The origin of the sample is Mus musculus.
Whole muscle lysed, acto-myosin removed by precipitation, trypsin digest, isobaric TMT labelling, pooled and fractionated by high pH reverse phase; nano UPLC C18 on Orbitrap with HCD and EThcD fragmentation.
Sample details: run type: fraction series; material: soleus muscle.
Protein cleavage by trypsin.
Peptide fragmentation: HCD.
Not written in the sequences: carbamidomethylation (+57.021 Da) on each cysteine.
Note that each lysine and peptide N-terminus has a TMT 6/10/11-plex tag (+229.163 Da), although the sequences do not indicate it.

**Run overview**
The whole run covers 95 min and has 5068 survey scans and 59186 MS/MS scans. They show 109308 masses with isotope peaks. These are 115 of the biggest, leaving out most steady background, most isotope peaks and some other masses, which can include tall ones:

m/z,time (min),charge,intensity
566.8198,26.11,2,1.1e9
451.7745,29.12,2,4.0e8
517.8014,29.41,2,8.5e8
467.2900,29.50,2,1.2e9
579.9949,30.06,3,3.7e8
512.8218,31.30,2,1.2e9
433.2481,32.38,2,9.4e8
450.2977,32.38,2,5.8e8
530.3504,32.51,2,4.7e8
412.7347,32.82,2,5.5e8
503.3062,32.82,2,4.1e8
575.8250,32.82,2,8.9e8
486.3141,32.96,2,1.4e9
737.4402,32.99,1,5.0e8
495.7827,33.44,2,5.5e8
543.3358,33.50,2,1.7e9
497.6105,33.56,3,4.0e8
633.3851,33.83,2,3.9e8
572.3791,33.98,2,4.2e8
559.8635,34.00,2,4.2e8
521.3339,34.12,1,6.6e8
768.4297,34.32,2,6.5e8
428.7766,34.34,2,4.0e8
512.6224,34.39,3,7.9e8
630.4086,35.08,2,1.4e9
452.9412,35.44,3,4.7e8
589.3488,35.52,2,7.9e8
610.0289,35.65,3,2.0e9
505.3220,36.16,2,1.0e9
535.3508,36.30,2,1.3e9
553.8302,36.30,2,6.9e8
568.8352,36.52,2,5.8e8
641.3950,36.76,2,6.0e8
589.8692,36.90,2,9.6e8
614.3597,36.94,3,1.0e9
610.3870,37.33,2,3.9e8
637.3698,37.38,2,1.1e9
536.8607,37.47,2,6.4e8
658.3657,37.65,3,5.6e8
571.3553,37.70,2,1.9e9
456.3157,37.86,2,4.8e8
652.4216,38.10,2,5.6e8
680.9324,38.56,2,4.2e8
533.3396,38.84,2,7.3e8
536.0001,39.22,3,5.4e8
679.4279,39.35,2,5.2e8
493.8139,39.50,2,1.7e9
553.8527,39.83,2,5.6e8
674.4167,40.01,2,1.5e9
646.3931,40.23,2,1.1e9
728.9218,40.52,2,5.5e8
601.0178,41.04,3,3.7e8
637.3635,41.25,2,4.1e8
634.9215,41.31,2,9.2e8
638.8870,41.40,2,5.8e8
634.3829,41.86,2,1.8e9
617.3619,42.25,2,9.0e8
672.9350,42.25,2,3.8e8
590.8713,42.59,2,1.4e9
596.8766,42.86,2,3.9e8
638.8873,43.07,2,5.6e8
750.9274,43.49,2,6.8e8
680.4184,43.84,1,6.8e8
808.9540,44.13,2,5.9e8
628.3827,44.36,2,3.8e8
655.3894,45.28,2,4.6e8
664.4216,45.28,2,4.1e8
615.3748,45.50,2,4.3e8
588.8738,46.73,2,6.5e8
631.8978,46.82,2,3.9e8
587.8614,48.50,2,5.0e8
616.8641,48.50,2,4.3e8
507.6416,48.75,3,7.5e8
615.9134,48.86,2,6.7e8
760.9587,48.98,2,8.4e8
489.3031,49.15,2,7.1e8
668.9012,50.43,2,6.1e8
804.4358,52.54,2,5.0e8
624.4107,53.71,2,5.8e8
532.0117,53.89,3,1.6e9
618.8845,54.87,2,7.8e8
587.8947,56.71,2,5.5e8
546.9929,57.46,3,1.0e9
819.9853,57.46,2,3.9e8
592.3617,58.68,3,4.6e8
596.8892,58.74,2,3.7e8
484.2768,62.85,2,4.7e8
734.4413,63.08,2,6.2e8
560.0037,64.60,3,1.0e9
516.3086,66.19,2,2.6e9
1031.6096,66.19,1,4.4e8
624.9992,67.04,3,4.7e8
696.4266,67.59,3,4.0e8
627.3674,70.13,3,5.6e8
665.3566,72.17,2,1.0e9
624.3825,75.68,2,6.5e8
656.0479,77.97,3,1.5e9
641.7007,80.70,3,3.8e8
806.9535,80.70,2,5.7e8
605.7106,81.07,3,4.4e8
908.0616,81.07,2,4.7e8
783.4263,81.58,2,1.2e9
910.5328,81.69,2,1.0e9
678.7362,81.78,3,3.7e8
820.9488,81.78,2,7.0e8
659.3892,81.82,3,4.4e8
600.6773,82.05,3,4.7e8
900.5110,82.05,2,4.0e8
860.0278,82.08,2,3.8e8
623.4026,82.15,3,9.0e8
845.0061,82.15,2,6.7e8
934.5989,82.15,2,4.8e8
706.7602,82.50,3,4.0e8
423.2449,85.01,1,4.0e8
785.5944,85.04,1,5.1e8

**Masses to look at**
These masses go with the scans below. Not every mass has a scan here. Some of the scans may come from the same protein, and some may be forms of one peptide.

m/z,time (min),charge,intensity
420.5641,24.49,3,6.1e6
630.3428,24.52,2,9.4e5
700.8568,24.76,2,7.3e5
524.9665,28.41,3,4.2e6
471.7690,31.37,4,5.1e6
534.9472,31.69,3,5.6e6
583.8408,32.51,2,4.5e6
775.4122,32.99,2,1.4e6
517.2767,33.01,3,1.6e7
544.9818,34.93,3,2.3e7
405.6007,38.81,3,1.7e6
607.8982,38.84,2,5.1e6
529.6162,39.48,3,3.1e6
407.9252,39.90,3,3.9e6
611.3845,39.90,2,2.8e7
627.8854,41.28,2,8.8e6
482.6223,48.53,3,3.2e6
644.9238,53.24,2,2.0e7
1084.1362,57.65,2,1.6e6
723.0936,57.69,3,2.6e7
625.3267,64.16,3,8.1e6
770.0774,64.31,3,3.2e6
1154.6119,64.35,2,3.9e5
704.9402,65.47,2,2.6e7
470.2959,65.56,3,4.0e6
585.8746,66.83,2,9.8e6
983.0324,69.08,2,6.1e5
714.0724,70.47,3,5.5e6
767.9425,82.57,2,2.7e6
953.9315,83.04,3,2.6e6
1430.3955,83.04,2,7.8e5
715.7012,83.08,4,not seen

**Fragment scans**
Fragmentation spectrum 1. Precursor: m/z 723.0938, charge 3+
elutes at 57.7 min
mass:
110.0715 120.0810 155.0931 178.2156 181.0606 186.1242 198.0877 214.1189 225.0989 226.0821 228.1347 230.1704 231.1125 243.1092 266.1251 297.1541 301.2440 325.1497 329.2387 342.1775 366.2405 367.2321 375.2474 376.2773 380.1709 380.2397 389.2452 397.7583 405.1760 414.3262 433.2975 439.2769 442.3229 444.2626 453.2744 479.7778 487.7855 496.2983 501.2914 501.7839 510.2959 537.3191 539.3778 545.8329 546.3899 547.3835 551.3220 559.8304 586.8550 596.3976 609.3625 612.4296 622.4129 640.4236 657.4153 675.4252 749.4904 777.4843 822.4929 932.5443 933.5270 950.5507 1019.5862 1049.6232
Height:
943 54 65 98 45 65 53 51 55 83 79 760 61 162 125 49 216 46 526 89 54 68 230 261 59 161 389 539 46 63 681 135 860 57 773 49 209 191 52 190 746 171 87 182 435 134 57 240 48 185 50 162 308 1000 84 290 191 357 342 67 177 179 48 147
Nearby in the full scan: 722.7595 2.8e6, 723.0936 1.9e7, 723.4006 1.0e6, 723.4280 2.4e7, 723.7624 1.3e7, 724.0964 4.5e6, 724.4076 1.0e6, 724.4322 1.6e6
Explained peaks:
376.2773: y1
433.2975: y2
675.4252: y4
822.4929: y5
950.5507: y6
1049.6232: y7
329.2387: b1
442.3229: b2
539.3778: b3
640.4236: b4
777.4843: b5
389.2452: b5^2+
453.2744: b6^2+
1019.5862: b7
510.2959: b7^2+
559.8304: b8^2+
609.3625: b9^2+
657.4153: y4-H2O
932.5443: y6-H2O
933.5270: y6-NH3
622.4129: b4-H2O
380.2397: b5-H2O^2+
501.2914: b7-H2O^2+
501.7839: b7-NH3^2+
551.3220: b8-NH3^2+
301.2440: a1
414.3262: a2
612.4296: a4
749.4904: a5
186.1242: internal NV-CO
214.1189: internal NV
228.1347: internal VQ
243.1092: internal QN
266.1251: internal HQ
342.1775: internal QNV
380.1709: internal HQN
405.1760: internal QFE
110.0715: H immonium
120.0810: F immonium
230.1704: cleaved tag
Likeliest peptide: VLPTHQNVVQFELGK
ID confidence: confident
Source protein: Ryanodine receptor 1 (Ryr1, E9PZQ0)

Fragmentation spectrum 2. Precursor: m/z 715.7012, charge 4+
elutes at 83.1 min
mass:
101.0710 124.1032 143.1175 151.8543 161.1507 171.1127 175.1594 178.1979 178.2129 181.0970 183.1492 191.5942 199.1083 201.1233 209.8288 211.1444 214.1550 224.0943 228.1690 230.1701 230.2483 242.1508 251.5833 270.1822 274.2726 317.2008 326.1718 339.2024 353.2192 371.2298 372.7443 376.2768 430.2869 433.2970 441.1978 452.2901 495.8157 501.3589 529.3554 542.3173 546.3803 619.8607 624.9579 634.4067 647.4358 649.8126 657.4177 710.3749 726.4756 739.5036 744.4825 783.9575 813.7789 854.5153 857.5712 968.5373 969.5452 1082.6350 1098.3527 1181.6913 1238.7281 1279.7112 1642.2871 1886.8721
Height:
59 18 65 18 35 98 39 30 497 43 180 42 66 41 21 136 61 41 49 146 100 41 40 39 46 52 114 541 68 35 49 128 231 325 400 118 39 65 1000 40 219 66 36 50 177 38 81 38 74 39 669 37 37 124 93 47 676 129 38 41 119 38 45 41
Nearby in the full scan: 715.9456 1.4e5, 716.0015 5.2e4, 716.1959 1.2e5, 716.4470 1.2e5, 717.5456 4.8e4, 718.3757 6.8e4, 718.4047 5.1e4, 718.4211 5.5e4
Explained peaks:
376.2768: y1
433.2970: y2
546.3803: y3
647.4358: y4
744.4825: y5
372.7443: y5^2+
857.5712: y6
317.2008: b1
430.2869: b2
529.3554: b3
739.5036: b5
854.5153: b6
969.5452: b7
1082.6350: b8
1181.6913: b9
1238.7281: b10
726.4756: y5-H2O
501.3589: a3
143.1175: internal GI-CO
171.1127: internal GI
181.0970: internal PT-H2O
183.1492: internal PL-CO
199.1083: internal PT
201.1233: internal IS
211.1444: internal PL
214.1550: internal LQ-CO
242.1508: internal LQ
270.1822: internal LVG
326.1718: internal PLD
339.2024: internal PLQ
371.2298: internal GIIS
441.1978: internal PLDD
452.2901: internal LPLQ
101.0710: Q immonium
230.1701: cleaved tag
Likeliest peptide: SLVPLDDLVGIISLPLQIPTLGK
ID confidence: probable
Source protein: Ryanodine receptor 1 (Ryr1, E9PZQ0)

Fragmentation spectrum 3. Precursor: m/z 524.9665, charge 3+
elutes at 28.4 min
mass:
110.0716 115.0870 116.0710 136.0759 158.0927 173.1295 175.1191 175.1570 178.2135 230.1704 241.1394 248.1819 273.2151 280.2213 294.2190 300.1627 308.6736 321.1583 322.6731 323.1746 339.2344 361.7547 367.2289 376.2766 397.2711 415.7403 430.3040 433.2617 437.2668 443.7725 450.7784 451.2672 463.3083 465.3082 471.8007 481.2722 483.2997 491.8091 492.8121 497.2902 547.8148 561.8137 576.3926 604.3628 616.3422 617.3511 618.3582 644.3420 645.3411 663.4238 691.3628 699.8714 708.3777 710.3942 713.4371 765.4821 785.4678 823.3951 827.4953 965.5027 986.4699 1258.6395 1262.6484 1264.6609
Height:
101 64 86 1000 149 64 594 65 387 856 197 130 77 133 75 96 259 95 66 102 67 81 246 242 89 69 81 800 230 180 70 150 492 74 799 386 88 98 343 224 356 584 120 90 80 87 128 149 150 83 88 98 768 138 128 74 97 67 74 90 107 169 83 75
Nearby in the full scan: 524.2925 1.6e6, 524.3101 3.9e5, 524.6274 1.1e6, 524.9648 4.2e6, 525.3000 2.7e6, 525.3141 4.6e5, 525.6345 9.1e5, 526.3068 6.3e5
Explained peaks:
175.1191: y1
451.2672: y3
708.3777: y5
823.3951: y6
986.4699: y7
294.2190: b1^2+
433.2617: b3^2+
497.2902: b4^2+
561.8137: b5^2+
618.3582: b6^2+
158.0927: y1-NH3
321.1583: y2-NH3
367.2289: b2-NH3^2+
691.3628: b7-NH3^2+
136.0759: Y immonium
230.1704: cleaved tag
Likeliest peptide: KYDQELYR
ID confidence: confident
Source protein: Ryanodine receptor 1 (Ryr1, E9PZQ0)

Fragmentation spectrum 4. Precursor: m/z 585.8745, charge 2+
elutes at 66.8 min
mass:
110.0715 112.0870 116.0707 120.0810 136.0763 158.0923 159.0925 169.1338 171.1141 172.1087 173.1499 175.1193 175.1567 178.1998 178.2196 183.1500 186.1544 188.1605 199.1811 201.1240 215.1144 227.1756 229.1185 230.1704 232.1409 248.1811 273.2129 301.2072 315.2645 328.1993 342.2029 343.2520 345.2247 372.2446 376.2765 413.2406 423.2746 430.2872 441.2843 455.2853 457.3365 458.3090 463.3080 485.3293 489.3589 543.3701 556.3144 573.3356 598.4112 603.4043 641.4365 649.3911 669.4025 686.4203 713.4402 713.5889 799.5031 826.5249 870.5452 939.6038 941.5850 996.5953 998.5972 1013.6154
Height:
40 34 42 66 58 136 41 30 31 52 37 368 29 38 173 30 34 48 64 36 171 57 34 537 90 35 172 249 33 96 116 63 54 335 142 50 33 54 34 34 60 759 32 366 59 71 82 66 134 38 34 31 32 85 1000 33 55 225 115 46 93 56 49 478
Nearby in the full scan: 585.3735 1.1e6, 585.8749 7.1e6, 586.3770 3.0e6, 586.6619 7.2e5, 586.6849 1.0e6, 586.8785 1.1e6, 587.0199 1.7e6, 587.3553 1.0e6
Explained peaks:
175.1193: y1
232.1409: y2
345.2247: y3
458.3090: y4
573.3356: y5
686.4203: y6
799.5031: y7
870.5452: y8
301.2072: b1
372.2446: b2
485.3293: b3
598.4112: b4
713.4402: b5
826.5249: b6
939.6038: b7
158.0923: y1-NH3
215.1144: y2-NH3
328.1993: y3-NH3
441.2843: y4-NH3
556.3144: y5-NH3
273.2129: a1
457.3365: a3
171.1141: internal LG
199.1811: internal LI-CO
201.1240: internal ID-CO
227.1756: internal LI
229.1185: internal ID
342.2029: internal LID
413.2406: internal ALID
455.2853: internal LIDL
112.0870: R-NH3 immonium
230.1704: cleaved tag
Likeliest peptide: AALIDLLGR
ID confidence: confident
Source protein: Ryanodine receptor 1 (Ryr1, E9PZQ0) (or a close relative)

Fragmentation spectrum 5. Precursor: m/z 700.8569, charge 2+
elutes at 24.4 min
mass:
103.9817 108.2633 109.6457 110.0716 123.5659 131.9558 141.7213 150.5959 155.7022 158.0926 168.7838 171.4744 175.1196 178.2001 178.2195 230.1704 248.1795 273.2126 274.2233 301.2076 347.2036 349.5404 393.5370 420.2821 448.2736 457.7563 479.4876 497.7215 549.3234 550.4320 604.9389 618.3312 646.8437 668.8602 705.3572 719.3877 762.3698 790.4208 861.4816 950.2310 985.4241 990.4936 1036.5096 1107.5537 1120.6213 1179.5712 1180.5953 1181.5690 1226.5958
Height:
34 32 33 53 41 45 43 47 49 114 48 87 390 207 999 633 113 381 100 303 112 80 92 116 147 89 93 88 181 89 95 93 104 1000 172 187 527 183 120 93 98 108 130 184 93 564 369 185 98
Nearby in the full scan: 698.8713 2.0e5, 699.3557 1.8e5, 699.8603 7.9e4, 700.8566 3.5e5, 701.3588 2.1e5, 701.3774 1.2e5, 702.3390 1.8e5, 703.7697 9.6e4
Explained peaks:
175.1196: y1
347.2036: y3
705.3572: y7
301.2076: b1
448.2736: b2
549.3234: b3
1226.5958: b10
158.0926: y1-NH3
1036.5096: b8-H2O
273.2126: a1
420.2821: a2
668.8602: precursor-CH4SO^2+
230.1704: cleaved tag
Likeliest peptide: AFTM(ox)SAAETAR
ID confidence: confident
Source protein: Ryanodine receptor 1 (Ryr1, E9PZQ0)

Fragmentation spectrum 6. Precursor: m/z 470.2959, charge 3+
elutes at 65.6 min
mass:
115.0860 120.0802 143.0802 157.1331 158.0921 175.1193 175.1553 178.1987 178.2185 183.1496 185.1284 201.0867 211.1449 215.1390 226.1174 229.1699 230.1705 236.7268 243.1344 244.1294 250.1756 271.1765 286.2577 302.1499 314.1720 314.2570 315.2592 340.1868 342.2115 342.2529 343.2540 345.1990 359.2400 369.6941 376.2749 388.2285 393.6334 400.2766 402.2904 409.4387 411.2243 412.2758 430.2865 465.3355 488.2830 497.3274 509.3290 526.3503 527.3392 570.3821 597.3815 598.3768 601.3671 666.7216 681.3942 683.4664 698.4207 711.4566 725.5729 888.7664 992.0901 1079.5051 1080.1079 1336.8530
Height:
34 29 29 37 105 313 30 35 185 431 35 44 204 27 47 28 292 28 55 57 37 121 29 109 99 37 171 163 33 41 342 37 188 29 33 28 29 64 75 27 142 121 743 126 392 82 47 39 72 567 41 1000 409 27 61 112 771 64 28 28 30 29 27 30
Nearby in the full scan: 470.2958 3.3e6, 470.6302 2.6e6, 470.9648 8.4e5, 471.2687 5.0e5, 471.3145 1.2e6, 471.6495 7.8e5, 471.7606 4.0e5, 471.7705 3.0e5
Explained peaks:
175.1193: y1
359.2400: y3
488.2830: y4
601.3671: y5
698.4207: y6
343.2540: b1
430.2865: b2
527.3392: b3
598.3768: b4
711.4566: b5
158.0921: y1-NH3
271.1765: y2-NH3
342.2115: y3-NH3
681.3942: y6-NH3
412.2758: b2-H2O
509.3290: b3-H2O
315.2592: a1
402.2904: a2
570.3821: a4
683.4664: a5
157.1331: internal AI-CO
183.1496: internal IP-CO
185.1284: internal AI
201.0867: internal EA
211.1449: internal IP
215.1390: internal LE-CO
243.1344: internal LE
314.1720: internal LEA
340.1868: internal PLE
411.2243: internal PLEA
230.1705: cleaved tag
Likeliest peptide: LSPAIPLEALR
ID confidence: confident
Source protein: Ryanodine receptor 1 (Ryr1, E9PZQ0)

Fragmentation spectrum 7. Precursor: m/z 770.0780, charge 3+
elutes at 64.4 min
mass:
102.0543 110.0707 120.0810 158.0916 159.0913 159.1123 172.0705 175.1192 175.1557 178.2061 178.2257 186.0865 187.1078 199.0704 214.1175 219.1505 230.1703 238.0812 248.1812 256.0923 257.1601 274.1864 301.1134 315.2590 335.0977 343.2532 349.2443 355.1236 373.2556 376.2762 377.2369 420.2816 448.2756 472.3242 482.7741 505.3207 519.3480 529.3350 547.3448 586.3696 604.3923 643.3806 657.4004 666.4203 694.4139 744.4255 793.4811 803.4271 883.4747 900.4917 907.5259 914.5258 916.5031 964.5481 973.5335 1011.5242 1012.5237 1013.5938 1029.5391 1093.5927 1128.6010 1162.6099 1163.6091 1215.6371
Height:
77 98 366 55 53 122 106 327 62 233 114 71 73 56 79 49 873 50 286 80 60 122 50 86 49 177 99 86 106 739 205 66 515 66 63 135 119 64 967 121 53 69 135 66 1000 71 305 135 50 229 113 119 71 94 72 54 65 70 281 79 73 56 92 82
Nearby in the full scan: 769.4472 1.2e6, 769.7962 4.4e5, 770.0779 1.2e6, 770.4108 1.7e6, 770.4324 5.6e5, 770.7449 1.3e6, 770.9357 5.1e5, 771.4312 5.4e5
Explained peaks:
175.1192: y1
274.1864: y2
373.2556: y3
472.3242: y4
586.3696: y5
657.4004: y6
900.4917: y8
1029.5391: y9
1128.6010: y10
1215.6371: y11
377.2369: b1
448.2756: b2
547.3448: b3
694.4139: b4
793.4811: b5
907.5259: b6
964.5481: b7
1093.5927: b8
158.0916: y1-NH3
257.1601: y2-NH3
1011.5242: y9-H2O
529.3350: b3-H2O
1162.6099: b9-H2O
349.2443: a1
420.2816: a2
519.3480: a3
666.4203: a4
159.1123: internal SV-CO
172.0705: internal NG
186.0865: internal NA
187.1078: internal SV
214.1175: internal VN
301.1134: internal NGE
102.0543: E immonium
120.0810: F immonium
230.1703: cleaved tag
1012.5237: y9-H2O isotope
Likeliest peptide: FAVFVNGESVEENANVVVR
ID confidence: confident
Source protein: Ryanodine receptor 1 (Ryr1, E9PZQ0)

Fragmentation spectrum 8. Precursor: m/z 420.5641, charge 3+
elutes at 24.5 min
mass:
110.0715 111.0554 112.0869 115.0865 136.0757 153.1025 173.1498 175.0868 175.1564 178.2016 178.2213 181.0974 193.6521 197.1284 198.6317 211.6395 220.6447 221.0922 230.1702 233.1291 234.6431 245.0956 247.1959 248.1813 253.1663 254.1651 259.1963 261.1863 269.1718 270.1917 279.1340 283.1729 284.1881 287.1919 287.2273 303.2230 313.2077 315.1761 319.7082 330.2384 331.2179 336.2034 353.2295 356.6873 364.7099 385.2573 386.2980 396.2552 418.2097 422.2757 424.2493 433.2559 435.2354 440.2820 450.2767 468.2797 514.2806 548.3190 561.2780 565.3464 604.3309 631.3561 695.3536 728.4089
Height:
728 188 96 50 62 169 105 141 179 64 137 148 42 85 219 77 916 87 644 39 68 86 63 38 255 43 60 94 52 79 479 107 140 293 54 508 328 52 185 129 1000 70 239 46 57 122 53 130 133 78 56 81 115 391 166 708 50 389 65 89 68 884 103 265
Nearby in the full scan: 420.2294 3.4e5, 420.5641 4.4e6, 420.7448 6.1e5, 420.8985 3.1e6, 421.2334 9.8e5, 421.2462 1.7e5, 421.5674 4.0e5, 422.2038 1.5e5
Explained peaks:
279.1340: y2
435.2354: y3
548.3190: y4
695.3536: y5
331.2179: b1
468.2797: b2
234.6431: b2^2+
283.1729: b3^2+
356.6873: b4^2+
418.2097: y3-NH3
631.3561: y5-CH4SO
728.4089: y6-CH4SO
303.2230: a1
440.2820: a2
514.2806: internal PM(ox)LR
110.0715: H immonium
112.0869: R-NH3 immonium
136.0757: Y immonium
230.1702: cleaved tag
Likeliest peptide: THPM(ox)LRPY
ID confidence: confident
Source protein: Ryanodine receptor 1 (Ryr1, E9PZQ0)

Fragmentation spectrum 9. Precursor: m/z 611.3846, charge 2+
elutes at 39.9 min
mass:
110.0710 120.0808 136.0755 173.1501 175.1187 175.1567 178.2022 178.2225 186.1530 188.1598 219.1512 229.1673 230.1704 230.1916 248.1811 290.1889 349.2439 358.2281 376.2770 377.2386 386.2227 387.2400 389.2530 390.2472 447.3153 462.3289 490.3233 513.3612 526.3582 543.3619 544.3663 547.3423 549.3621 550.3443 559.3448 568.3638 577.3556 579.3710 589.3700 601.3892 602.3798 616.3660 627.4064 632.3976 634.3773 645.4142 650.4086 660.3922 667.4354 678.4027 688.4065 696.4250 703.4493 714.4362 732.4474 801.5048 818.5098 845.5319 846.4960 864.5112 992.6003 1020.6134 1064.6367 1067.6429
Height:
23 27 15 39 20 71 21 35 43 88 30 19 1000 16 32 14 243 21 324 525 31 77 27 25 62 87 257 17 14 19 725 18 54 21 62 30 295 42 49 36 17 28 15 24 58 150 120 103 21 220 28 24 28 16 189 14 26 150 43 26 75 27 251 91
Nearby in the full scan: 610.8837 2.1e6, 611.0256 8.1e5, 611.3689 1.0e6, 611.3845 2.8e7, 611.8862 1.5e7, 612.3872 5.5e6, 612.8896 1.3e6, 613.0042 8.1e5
Explained peaks:
376.2770: y1
447.3153: y2
544.3663: y3
645.4142: y4
732.4474: y5
845.5319: y6
377.2386: b1
490.3233: b2
577.3556: b3
678.4027: b4
846.4960: b6
526.3582: y3-H2O
627.4064: y4-H2O
714.4362: y5-H2O
559.3448: b3-H2O
660.3922: b4-H2O
349.2439: a1
462.3289: a2
549.3621: a3
650.4086: a4
602.3798: precursor-H2O^2+
120.0808: F immonium
230.1704: cleaved tag
Likeliest peptide: FLSTPAK
ID confidence: confident
Source protein: Ryanodine receptor 1 (Ryr1, E9PZQ0)

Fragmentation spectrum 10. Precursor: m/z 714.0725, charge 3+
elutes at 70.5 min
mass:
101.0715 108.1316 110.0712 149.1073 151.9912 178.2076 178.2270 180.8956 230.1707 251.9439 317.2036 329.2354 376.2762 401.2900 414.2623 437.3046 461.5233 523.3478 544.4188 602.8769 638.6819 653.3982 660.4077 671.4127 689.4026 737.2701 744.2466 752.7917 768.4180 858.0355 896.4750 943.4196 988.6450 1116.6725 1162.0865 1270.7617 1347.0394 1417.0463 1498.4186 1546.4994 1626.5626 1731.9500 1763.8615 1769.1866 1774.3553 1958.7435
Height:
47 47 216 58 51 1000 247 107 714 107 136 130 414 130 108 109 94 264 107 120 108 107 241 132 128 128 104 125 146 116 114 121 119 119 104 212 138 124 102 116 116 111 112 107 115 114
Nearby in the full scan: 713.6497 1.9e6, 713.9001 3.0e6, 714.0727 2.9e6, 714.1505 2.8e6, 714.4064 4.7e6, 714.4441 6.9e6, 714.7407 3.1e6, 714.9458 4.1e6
Explained peaks:
376.2762: y1
523.3478: y2
660.4077: y3
317.2036: b1
414.2623: b2
768.4180: b5
896.4750: b6
101.0715: Q immonium
110.0712: H immonium
230.1707: cleaved tag
Likeliest peptide: SPPQEQINMLLHFK
ID confidence: confident
Source protein: Ryanodine receptor 1 (Ryr1, E9PZQ0)

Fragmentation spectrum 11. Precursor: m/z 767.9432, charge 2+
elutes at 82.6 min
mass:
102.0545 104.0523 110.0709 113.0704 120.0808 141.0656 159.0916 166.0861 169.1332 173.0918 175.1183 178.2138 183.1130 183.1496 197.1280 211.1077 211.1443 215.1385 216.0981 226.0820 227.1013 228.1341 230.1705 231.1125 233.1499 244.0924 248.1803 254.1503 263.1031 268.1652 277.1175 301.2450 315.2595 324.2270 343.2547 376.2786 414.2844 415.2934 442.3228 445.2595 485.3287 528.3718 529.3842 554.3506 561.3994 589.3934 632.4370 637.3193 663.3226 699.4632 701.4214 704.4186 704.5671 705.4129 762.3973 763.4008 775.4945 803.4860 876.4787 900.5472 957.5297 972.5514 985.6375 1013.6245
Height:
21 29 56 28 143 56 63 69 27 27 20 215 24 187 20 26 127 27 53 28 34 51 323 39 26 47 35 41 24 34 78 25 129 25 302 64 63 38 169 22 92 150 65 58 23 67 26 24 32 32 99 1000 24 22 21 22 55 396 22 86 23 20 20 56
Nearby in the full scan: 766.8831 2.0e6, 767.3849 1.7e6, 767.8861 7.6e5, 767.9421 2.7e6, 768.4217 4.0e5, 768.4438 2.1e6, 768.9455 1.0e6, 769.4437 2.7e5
Explained peaks:
166.0861: y1
343.2547: b1
442.3228: b2
589.3934: b3
704.4186: b4
803.4860: b5
900.5472: b6
1013.6245: b7
277.1175: y2-H2O
315.2595: a1
561.3994: a3
775.4945: a5
169.1332: internal VP-CO
183.1496: internal PI-CO
197.1280: internal VP
211.1443: internal PI
216.0981: internal NE-CO
226.0820: internal NE-H2O
228.1341: internal LN
244.0924: internal NE
263.1031: internal FD
324.2270: internal PIL
102.0545: E immonium
120.0808: F immonium
230.1705: cleaved tag
Likeliest peptide: LVFDVPILNEF
ID confidence: confident
Source protein: Ryanodine receptor 1 (Ryr1, E9PZQ0)

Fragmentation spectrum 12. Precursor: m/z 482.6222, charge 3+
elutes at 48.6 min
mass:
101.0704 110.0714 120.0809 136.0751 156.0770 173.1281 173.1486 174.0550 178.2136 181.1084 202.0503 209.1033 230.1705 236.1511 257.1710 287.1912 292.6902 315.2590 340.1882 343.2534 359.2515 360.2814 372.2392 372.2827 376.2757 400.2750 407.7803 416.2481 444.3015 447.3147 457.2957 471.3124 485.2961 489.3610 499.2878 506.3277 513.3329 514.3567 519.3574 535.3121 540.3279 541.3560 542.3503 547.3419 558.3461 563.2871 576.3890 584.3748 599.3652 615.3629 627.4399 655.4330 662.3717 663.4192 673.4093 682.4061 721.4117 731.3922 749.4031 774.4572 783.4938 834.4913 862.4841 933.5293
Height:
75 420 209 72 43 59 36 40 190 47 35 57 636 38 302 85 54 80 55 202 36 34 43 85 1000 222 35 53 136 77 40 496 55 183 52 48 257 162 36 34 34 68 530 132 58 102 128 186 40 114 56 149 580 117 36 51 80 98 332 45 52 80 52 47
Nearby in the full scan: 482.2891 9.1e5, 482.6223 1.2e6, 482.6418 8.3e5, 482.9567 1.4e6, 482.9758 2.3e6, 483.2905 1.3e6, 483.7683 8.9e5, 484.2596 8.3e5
Explained peaks:
376.2757: y1
513.3329: y2
257.1710: y2^2+
584.3748: y3
292.6902: y3^2+
287.1912: b1
400.2750: b2
547.3419: b3
662.3717: b4
749.4031: b5
862.4841: b6
933.5293: b7
359.2515: y1-NH3
731.3922: b5-H2O
372.2827: a2
721.4117: a5
834.4913: a6
181.1084: internal AH-CO
209.1033: internal AH
110.0714: H immonium
120.0809: F immonium
230.1705: cleaved tag
Likeliest peptide: GIFDSLAHK
ID confidence: confident
Source protein: Ryanodine receptor 1 (Ryr1, E9PZQ0)

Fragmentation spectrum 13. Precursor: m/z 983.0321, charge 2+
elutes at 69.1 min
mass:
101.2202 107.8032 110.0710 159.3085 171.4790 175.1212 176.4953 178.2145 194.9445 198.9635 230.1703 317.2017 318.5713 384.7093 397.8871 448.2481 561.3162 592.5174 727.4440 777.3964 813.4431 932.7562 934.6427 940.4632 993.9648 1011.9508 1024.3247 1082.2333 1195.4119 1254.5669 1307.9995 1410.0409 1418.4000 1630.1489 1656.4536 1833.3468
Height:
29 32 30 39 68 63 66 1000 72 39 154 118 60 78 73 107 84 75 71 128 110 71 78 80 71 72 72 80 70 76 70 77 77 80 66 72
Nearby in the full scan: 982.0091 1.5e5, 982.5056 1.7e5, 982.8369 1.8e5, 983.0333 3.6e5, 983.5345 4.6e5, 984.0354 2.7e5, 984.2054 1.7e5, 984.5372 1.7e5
Explained peaks:
175.1212: y1
813.4431: y7
317.2017: b1
448.2481: b2
561.3162: b3
777.3964: b5
940.4632: b6
230.1703: cleaved tag
Likeliest peptide: SMLSEYIVPLTPETR
ID confidence: confident
Source protein: Ryanodine receptor 1 (Ryr1, E9PZQ0)

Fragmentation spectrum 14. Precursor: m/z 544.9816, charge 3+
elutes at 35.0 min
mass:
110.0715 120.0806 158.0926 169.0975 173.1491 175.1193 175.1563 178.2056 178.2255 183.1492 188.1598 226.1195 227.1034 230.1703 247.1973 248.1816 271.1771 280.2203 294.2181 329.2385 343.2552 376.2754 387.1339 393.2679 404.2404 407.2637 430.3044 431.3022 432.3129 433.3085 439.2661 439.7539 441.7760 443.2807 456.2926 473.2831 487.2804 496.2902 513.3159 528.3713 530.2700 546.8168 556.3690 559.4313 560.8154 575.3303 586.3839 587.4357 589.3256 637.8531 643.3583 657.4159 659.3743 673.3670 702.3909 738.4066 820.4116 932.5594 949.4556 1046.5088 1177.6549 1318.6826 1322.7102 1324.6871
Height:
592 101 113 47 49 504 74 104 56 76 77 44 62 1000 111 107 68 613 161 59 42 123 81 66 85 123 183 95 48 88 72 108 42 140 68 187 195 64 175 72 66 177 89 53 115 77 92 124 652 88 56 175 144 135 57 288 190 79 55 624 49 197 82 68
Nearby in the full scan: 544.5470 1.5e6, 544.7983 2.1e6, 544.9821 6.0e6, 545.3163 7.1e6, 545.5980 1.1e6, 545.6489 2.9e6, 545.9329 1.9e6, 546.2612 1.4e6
Explained peaks:
175.1193: y1
456.2926: y4
513.3159: y5
820.4116: y7
949.4556: y8
1046.5088: y9
294.2181: b1^2+
407.2637: b3^2+
487.2804: b4^2+
560.8154: b5^2+
1177.6549: b6
589.3256: b6^2+
637.8531: b7^2+
673.3670: b8^2+
158.0926: y1-NH3
271.1771: y2-NH3
439.2661: y4-NH3
496.2902: y5-NH3
643.3583: y6-NH3
559.4313: a1
226.1195: internal GPA
387.1339: internal PEC
120.0806: F immonium
230.1703: cleaved tag
Likeliest peptide: KPECFGPALR
ID confidence: confident
Source protein: Ryanodine receptor 1 (Ryr1, E9PZQ0)

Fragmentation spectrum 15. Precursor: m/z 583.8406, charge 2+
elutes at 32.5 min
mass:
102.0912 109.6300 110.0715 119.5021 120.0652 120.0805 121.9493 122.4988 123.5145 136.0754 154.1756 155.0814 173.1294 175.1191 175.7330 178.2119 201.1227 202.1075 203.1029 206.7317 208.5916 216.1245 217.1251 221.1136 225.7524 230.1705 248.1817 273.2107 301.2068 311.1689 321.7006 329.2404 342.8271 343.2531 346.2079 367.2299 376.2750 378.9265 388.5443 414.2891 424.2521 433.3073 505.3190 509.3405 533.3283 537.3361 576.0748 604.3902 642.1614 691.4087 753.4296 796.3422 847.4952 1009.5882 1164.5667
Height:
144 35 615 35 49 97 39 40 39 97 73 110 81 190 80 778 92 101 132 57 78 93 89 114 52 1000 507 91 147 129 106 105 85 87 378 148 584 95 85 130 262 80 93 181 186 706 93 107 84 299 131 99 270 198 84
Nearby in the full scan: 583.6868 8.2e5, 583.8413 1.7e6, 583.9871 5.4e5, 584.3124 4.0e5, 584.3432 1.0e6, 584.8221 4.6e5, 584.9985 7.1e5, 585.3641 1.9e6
Explained peaks:
120.0652: y1
221.1136: y2
367.2299: b1
424.2521: b2
537.3361: b3
691.4087: b5
346.2079: b5^2+
847.4952: b7
203.1029: y2-H2O
509.3405: a3
311.1689: internal PGVG
110.0715: H immonium
230.1705: cleaved tag
Likeliest peptide: HGLPGVGVTT
ID confidence: confident
Source protein: Ryanodine receptor 1 (Ryr1, E9PZQ0)

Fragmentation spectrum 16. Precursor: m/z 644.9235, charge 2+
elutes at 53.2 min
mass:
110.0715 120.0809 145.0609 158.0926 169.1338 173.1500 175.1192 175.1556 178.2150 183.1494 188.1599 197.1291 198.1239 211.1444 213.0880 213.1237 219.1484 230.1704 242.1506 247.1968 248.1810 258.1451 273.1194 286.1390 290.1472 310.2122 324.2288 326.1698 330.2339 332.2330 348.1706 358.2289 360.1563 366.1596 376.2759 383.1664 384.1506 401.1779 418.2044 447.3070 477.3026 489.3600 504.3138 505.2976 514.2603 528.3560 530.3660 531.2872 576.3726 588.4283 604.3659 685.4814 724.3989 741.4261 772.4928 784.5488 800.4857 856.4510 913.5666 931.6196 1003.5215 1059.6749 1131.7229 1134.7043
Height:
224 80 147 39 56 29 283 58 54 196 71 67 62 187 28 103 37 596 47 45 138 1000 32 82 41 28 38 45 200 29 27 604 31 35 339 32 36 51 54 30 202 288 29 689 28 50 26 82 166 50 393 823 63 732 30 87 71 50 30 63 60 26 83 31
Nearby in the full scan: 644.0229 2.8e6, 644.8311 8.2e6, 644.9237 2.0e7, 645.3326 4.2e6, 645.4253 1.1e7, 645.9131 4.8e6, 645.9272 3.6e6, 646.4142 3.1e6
Explained peaks:
376.2759: y1
489.3600: y2
588.4283: y3
685.4814: y4
784.5488: y5
931.6196: y6
358.2289: b1
505.2976: b2
604.3659: b3
800.4857: b5
913.5666: b6
330.2339: a1
477.3026: a2
576.3726: a3
772.4928: a5
169.1338: internal VP-CO
197.1291: internal VP
310.2122: internal PVL
120.0809: F immonium
230.1704: cleaved tag
Likeliest peptide: QFVPVLK
ID confidence: confident
Source protein: Ryanodine receptor 1 (Ryr1, E9PZQ0) (or a close relative)

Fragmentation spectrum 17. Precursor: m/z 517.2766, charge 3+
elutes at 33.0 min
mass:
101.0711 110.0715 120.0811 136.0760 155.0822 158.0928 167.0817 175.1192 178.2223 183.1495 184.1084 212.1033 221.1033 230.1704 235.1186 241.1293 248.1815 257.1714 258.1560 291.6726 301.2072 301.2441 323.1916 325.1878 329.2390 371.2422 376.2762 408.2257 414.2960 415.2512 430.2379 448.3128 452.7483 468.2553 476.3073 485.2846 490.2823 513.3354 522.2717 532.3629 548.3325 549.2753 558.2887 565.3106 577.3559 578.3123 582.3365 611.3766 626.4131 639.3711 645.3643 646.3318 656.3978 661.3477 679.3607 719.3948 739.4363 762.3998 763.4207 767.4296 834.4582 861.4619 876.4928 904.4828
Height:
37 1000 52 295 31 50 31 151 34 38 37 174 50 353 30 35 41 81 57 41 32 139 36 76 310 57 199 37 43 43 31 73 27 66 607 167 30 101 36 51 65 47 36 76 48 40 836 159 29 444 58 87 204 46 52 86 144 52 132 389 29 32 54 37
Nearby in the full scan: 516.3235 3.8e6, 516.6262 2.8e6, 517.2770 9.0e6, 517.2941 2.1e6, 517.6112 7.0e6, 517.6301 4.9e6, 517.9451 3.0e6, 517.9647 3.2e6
Explained peaks:
175.1192: y1
646.3318: y5
329.2390: b1
476.3073: b2
639.3711: b3
767.4296: b4
904.4828: b5
452.7483: b5^2+
158.0928: y1-NH3
258.1560: y2-CH4SO
371.2422: y3-CH4SO
485.2846: y4-CH4SO
582.3365: y5-CH4SO
719.3948: y6-CH4SO
301.2441: a1
448.3128: a2
611.3766: a3
739.4363: a4
876.4928: a5
184.1084: internal PN-CO
212.1033: internal PN
235.1186: internal HP
325.1878: internal PNL
101.0711: Q immonium
110.0715: H immonium
120.0811: F immonium
136.0760: Y immonium
230.1704: cleaved tag
Likeliest peptide: VFYQHPNLM(ox)R
ID confidence: confident
Source protein: Ryanodine receptor 1 (Ryr1, E9PZQ0) (or a close relative)

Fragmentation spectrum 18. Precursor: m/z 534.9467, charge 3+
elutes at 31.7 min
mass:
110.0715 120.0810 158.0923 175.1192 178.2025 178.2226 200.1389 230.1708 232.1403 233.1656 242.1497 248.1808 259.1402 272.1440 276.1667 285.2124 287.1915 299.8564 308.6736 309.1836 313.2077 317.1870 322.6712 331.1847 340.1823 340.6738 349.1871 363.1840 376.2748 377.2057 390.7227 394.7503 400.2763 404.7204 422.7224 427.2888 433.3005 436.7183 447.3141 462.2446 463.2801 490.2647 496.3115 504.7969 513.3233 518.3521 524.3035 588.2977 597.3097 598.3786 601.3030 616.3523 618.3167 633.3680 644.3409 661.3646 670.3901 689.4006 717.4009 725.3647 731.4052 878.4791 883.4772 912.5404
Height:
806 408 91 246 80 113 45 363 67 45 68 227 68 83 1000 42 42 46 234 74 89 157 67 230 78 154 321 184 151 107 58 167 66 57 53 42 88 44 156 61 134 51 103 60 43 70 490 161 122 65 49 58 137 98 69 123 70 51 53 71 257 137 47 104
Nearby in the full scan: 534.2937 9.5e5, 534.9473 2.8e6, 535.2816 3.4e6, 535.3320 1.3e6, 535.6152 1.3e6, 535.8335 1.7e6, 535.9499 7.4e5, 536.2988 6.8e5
Explained peaks:
175.1192: y1
276.1667: y2
490.2647: y4
618.3167: y5
731.4052: y6
878.4791: y7
377.2057: b1
588.2977: b3
725.3647: b4
363.1840: b4^2+
436.7183: b5^2+
158.0923: y1-NH3
259.1402: y2-NH3
524.3035: b3-CH4SO
661.3646: b4-CH4SO
242.1497: internal LQ
110.0715: H immonium
120.0810: F immonium
230.1708: cleaved tag
Likeliest peptide: M(ox)PNHFLQVDTR
ID confidence: confident
Source protein: Ryanodine receptor 1 (Ryr1, E9PZQ0)

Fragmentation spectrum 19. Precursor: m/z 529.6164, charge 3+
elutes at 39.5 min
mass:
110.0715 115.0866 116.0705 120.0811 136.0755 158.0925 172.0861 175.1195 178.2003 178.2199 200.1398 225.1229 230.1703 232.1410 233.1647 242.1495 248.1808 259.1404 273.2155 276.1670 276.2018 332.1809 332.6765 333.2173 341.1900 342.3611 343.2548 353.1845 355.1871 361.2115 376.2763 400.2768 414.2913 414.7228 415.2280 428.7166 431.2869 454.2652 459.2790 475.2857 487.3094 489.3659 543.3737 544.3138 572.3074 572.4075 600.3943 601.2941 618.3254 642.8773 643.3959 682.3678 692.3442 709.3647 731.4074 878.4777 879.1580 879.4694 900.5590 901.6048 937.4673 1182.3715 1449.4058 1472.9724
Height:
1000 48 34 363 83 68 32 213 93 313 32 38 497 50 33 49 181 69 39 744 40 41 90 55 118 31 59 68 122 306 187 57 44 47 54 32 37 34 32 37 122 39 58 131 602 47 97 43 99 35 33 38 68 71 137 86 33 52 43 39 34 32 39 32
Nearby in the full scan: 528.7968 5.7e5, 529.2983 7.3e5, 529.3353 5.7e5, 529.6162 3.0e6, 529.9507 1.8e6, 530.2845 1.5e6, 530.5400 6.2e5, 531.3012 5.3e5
Compared with scan 18, this peptide measures about 15.99 Da lighter. The peaks in common include that scan's y1, y2, y5, y6 and y7. Moved by the same mass, divided by the ion's charge: scan 18's b1 to 361.2115, b3 to 572.3074, b4 to 709.3647, b4^2+ to 355.1871, b5^2+ to 428.7166.
Explained peaks:
175.1195: y1
276.1670: y2
618.3254: y5
731.4074: y6
878.4777: y7
361.2115: b1
572.3074: b3
709.3647: b4
355.1871: b4^2+
428.7166: b5^2+
158.0925: y1-NH3
259.1404: y2-NH3
601.2941: y5-NH3
692.3442: b4-NH3
333.2173: a1
544.3138: a3
242.1495: internal LQ
110.0715: H immonium
120.0811: F immonium
230.1703: cleaved tag
Likeliest peptide: MPNHFLQVDTR
ID confidence: confident
Source protein: Ryanodine receptor 1 (Ryr1, E9PZQ0)

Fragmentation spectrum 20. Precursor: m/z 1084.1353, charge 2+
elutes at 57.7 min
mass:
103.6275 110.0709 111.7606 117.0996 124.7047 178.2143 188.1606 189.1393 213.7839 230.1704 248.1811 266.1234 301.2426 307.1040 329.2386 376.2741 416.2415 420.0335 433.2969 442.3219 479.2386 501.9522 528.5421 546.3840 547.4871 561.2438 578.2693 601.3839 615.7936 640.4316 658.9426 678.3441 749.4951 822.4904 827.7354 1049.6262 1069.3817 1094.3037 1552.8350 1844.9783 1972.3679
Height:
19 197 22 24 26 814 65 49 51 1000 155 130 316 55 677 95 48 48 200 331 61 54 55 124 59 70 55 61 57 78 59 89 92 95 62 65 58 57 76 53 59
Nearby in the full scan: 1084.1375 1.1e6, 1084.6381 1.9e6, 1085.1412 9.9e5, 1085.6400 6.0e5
The same neutral mass as scan 1, in a different charge state and at about the same time. Recurring here: that scan's b1, b2, b4, y1, y2, y5 and y7.
Explained peaks:
376.2741: y1
433.2969: y2
546.3840: y3
822.4904: y5
1049.6262: y7
329.2386: b1
442.3219: b2
640.4316: b4
301.2426: a1
479.2386: internal HQNV
578.2693: internal PTHQN
110.0709: H immonium
230.1704: cleaved tag
Likeliest peptide: VLPTHQNVVQFELGK
ID confidence: confident
Source protein: Ryanodine receptor 1 (Ryr1, E9PZQ0)

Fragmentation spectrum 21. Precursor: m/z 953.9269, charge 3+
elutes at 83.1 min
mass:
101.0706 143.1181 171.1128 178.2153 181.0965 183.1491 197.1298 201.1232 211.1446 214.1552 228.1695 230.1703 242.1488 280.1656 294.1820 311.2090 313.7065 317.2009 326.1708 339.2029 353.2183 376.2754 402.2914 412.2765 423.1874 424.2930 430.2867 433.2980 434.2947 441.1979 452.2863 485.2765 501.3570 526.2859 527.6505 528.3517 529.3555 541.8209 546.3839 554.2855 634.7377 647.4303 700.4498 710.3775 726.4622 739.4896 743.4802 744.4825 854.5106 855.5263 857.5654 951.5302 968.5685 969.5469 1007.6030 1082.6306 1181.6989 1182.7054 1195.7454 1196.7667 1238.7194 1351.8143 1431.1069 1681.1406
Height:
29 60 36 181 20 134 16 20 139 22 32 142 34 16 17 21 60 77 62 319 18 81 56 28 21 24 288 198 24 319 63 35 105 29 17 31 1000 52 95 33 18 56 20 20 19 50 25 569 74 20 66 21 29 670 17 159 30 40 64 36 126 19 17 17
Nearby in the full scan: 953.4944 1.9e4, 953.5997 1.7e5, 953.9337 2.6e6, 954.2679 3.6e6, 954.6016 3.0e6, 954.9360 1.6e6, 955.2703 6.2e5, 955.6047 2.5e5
Same neutral mass as scan 2, at another charge and at about the same time. Shared peaks include that scan's b9, b10, y1, y2, y3, y4, y5 and y6.
Explained peaks:
376.2754: y1
433.2980: y2
546.3839: y3
647.4303: y4
744.4825: y5
857.5654: y6
317.2009: b1
430.2867: b2
529.3555: b3
739.4896: b5
969.5469: b7
1082.6306: b8
1181.6989: b9
1238.7194: b10
1351.8143: b11
412.2765: b2-H2O
951.5302: b7-H2O
402.2914: a2
501.3570: a3
143.1181: internal GI-CO
171.1128: internal GI
183.1491: internal PL-CO
197.1298: internal VP
201.1232: internal IS
211.1446: internal PL
214.1552: internal LQ-CO
242.1488: internal LQ
326.1708: internal PLD
339.2029: internal PLQ
441.1979: internal PLDD
452.2863: internal LPLQ
554.2855: internal PLDDL
101.0706: Q immonium
230.1703: cleaved tag
1182.7054: b9 isotope
Likeliest peptide: SLVPLDDLVGIISLPLQIPTLGK
ID confidence: confident
Source protein: Ryanodine receptor 1 (Ryr1, E9PZQ0)

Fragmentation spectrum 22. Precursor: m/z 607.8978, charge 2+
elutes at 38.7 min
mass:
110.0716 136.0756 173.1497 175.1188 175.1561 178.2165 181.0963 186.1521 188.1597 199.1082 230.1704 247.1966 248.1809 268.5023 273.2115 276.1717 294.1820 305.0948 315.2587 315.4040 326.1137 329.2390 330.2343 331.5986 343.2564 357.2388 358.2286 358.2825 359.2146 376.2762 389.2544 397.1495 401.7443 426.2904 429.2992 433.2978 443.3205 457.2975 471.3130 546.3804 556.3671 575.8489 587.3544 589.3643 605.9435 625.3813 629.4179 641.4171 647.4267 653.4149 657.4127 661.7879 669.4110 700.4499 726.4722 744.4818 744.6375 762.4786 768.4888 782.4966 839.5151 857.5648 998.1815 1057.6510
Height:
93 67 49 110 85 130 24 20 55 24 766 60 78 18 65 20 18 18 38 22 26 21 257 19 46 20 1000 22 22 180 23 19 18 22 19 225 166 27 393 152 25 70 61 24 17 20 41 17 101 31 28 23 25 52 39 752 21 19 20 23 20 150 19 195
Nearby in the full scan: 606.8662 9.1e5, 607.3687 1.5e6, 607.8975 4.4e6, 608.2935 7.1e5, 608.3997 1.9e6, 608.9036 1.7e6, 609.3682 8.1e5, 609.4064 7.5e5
Against scan 21, the neutral mass is about 1644.98 Da lighter. The peaks in common include scan 21's y1, y2, y3, y4, y5 and y6.
Explained peaks:
376.2762: y1
433.2978: y2
546.3804: y3
647.4267: y4
744.4818: y5
857.5648: y6
358.2286: b1
471.3130: b2
669.4110: b4
782.4966: b5
839.5151: b6
629.4179: y4-H2O
726.4722: y5-H2O
330.2343: a1
443.3205: a2
641.4171: a4
181.0963: internal PT-H2O
199.1082: internal PT
230.1704: cleaved tag
Likeliest peptide: QIPTLGK
ID confidence: confident
Source protein: Ryanodine receptor 1 (Ryr1, E9PZQ0)

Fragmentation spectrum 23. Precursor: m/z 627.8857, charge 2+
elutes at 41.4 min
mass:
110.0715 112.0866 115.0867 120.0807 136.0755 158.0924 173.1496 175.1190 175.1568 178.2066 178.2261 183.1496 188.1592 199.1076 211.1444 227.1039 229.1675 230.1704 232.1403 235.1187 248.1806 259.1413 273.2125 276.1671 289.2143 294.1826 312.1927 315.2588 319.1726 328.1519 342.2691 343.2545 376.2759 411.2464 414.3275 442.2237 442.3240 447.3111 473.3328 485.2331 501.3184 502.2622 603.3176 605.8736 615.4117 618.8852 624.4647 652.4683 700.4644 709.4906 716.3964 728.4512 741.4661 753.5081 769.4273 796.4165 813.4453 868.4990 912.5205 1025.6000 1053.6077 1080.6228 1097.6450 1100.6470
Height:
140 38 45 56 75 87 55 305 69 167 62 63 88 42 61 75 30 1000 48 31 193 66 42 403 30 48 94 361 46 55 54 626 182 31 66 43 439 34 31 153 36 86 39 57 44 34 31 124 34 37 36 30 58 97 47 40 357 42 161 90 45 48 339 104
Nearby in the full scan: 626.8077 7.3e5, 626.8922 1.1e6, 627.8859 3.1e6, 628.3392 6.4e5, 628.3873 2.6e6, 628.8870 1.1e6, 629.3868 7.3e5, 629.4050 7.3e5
Explained peaks:
175.1190: y1
276.1671: y2
502.2622: y4
716.3964: y6
813.4453: y7
912.5205: y8
343.2545: b1
442.3240: b2
753.5081: b5
158.0924: y1-NH3
259.1413: y2-NH3
485.2331: y4-NH3
796.4165: y7-NH3
315.2588: a1
414.3275: a2
618.8852: precursor-H2O^2+
183.1496: internal PL-CO
199.1076: internal TP
211.1444: internal PL
227.1039: internal PE
294.1826: internal PLT-H2O
312.1927: internal PLT
328.1519: internal TPE
112.0866: R-NH3 immonium
230.1704: cleaved tag
Likeliest peptide: IVPLTPETR
ID confidence: confident
Source protein: Ryanodine receptor 1 (Ryr1, E9PZQ0)

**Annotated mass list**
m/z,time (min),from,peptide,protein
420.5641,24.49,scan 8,THPM(ox)LRPY,Ryr1
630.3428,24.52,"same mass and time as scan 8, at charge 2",THPM(ox)LRPY,Ryr1
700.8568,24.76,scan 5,AFTM(ox)SAAETAR,Ryr1
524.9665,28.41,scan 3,KYDQELYR,Ryr1
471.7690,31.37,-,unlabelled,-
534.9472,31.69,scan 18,M(ox)PNHFLQVDTR,Ryr1
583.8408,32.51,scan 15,HGLPGVGVTT,Ryr1
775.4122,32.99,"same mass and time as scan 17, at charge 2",VFYQHPNLM(ox)R,Ryr1 (or a close relative)
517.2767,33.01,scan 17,VFYQHPNLM(ox)R,Ryr1 (or a close relative)
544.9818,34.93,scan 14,KPECFGPALR,Ryr1
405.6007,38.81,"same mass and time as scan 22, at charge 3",QIPTLGK,Ryr1
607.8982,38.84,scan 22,QIPTLGK,Ryr1
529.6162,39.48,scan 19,MPNHFLQVDTR,Ryr1
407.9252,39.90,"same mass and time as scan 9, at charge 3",FLSTPAK,Ryr1
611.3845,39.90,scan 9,FLSTPAK,Ryr1
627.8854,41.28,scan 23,IVPLTPETR,Ryr1
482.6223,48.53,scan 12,GIFDSLAHK,Ryr1
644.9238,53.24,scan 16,QFVPVLK,Ryr1 (or a close relative)
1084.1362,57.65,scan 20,VLPTHQNVVQFELGK,Ryr1
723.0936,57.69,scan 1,VLPTHQNVVQFELGK,Ryr1
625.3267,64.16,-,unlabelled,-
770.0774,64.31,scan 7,FAVFVNGESVEENANVVVR,Ryr1
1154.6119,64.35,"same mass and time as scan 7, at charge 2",FAVFVNGESVEENANVVVR,Ryr1
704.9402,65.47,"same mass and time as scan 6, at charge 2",LSPAIPLEALR,Ryr1
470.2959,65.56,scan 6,LSPAIPLEALR,Ryr1
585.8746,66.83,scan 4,AALIDLLGR,Ryr1 (or a close relative)
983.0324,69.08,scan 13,SMLSEYIVPLTPETR,Ryr1
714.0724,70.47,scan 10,SPPQEQINMLLHFK,Ryr1
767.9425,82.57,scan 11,LVFDVPILNEF,Ryr1
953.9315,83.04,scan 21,SLVPLDDLVGIISLPLQIPTLGK,Ryr1
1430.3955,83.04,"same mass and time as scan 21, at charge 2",SLVPLDDLVGIISLPLQIPTLGK,Ryr1
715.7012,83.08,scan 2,SLVPLDDLVGIISLPLQIPTLGK,Ryr1

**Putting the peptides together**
- Scans 1, 2, 3, 4, 5, 6, 7, 8, 9, 10, 11, 12, 13, 14, 15, 16, 17, 18, 19, 20, 21, 22 and 23: 20 peptides of Ryanodine receptor 1 (Ryr1, E9PZQ0). These scans cover residues 1555-1569, 1609-1619, 1730-1744, 1762-1771, 1800-1810, 1839-1845, 1984-1994, 2001-2014, 2191-2200, 2338-2356, 2361-2370, 2428-2436, 2460-2482, 2627-2637, 2682-2698, 2788-2795 and 3018-3024 of its 5035 residues. 3 of the peptides could also come from a close relative.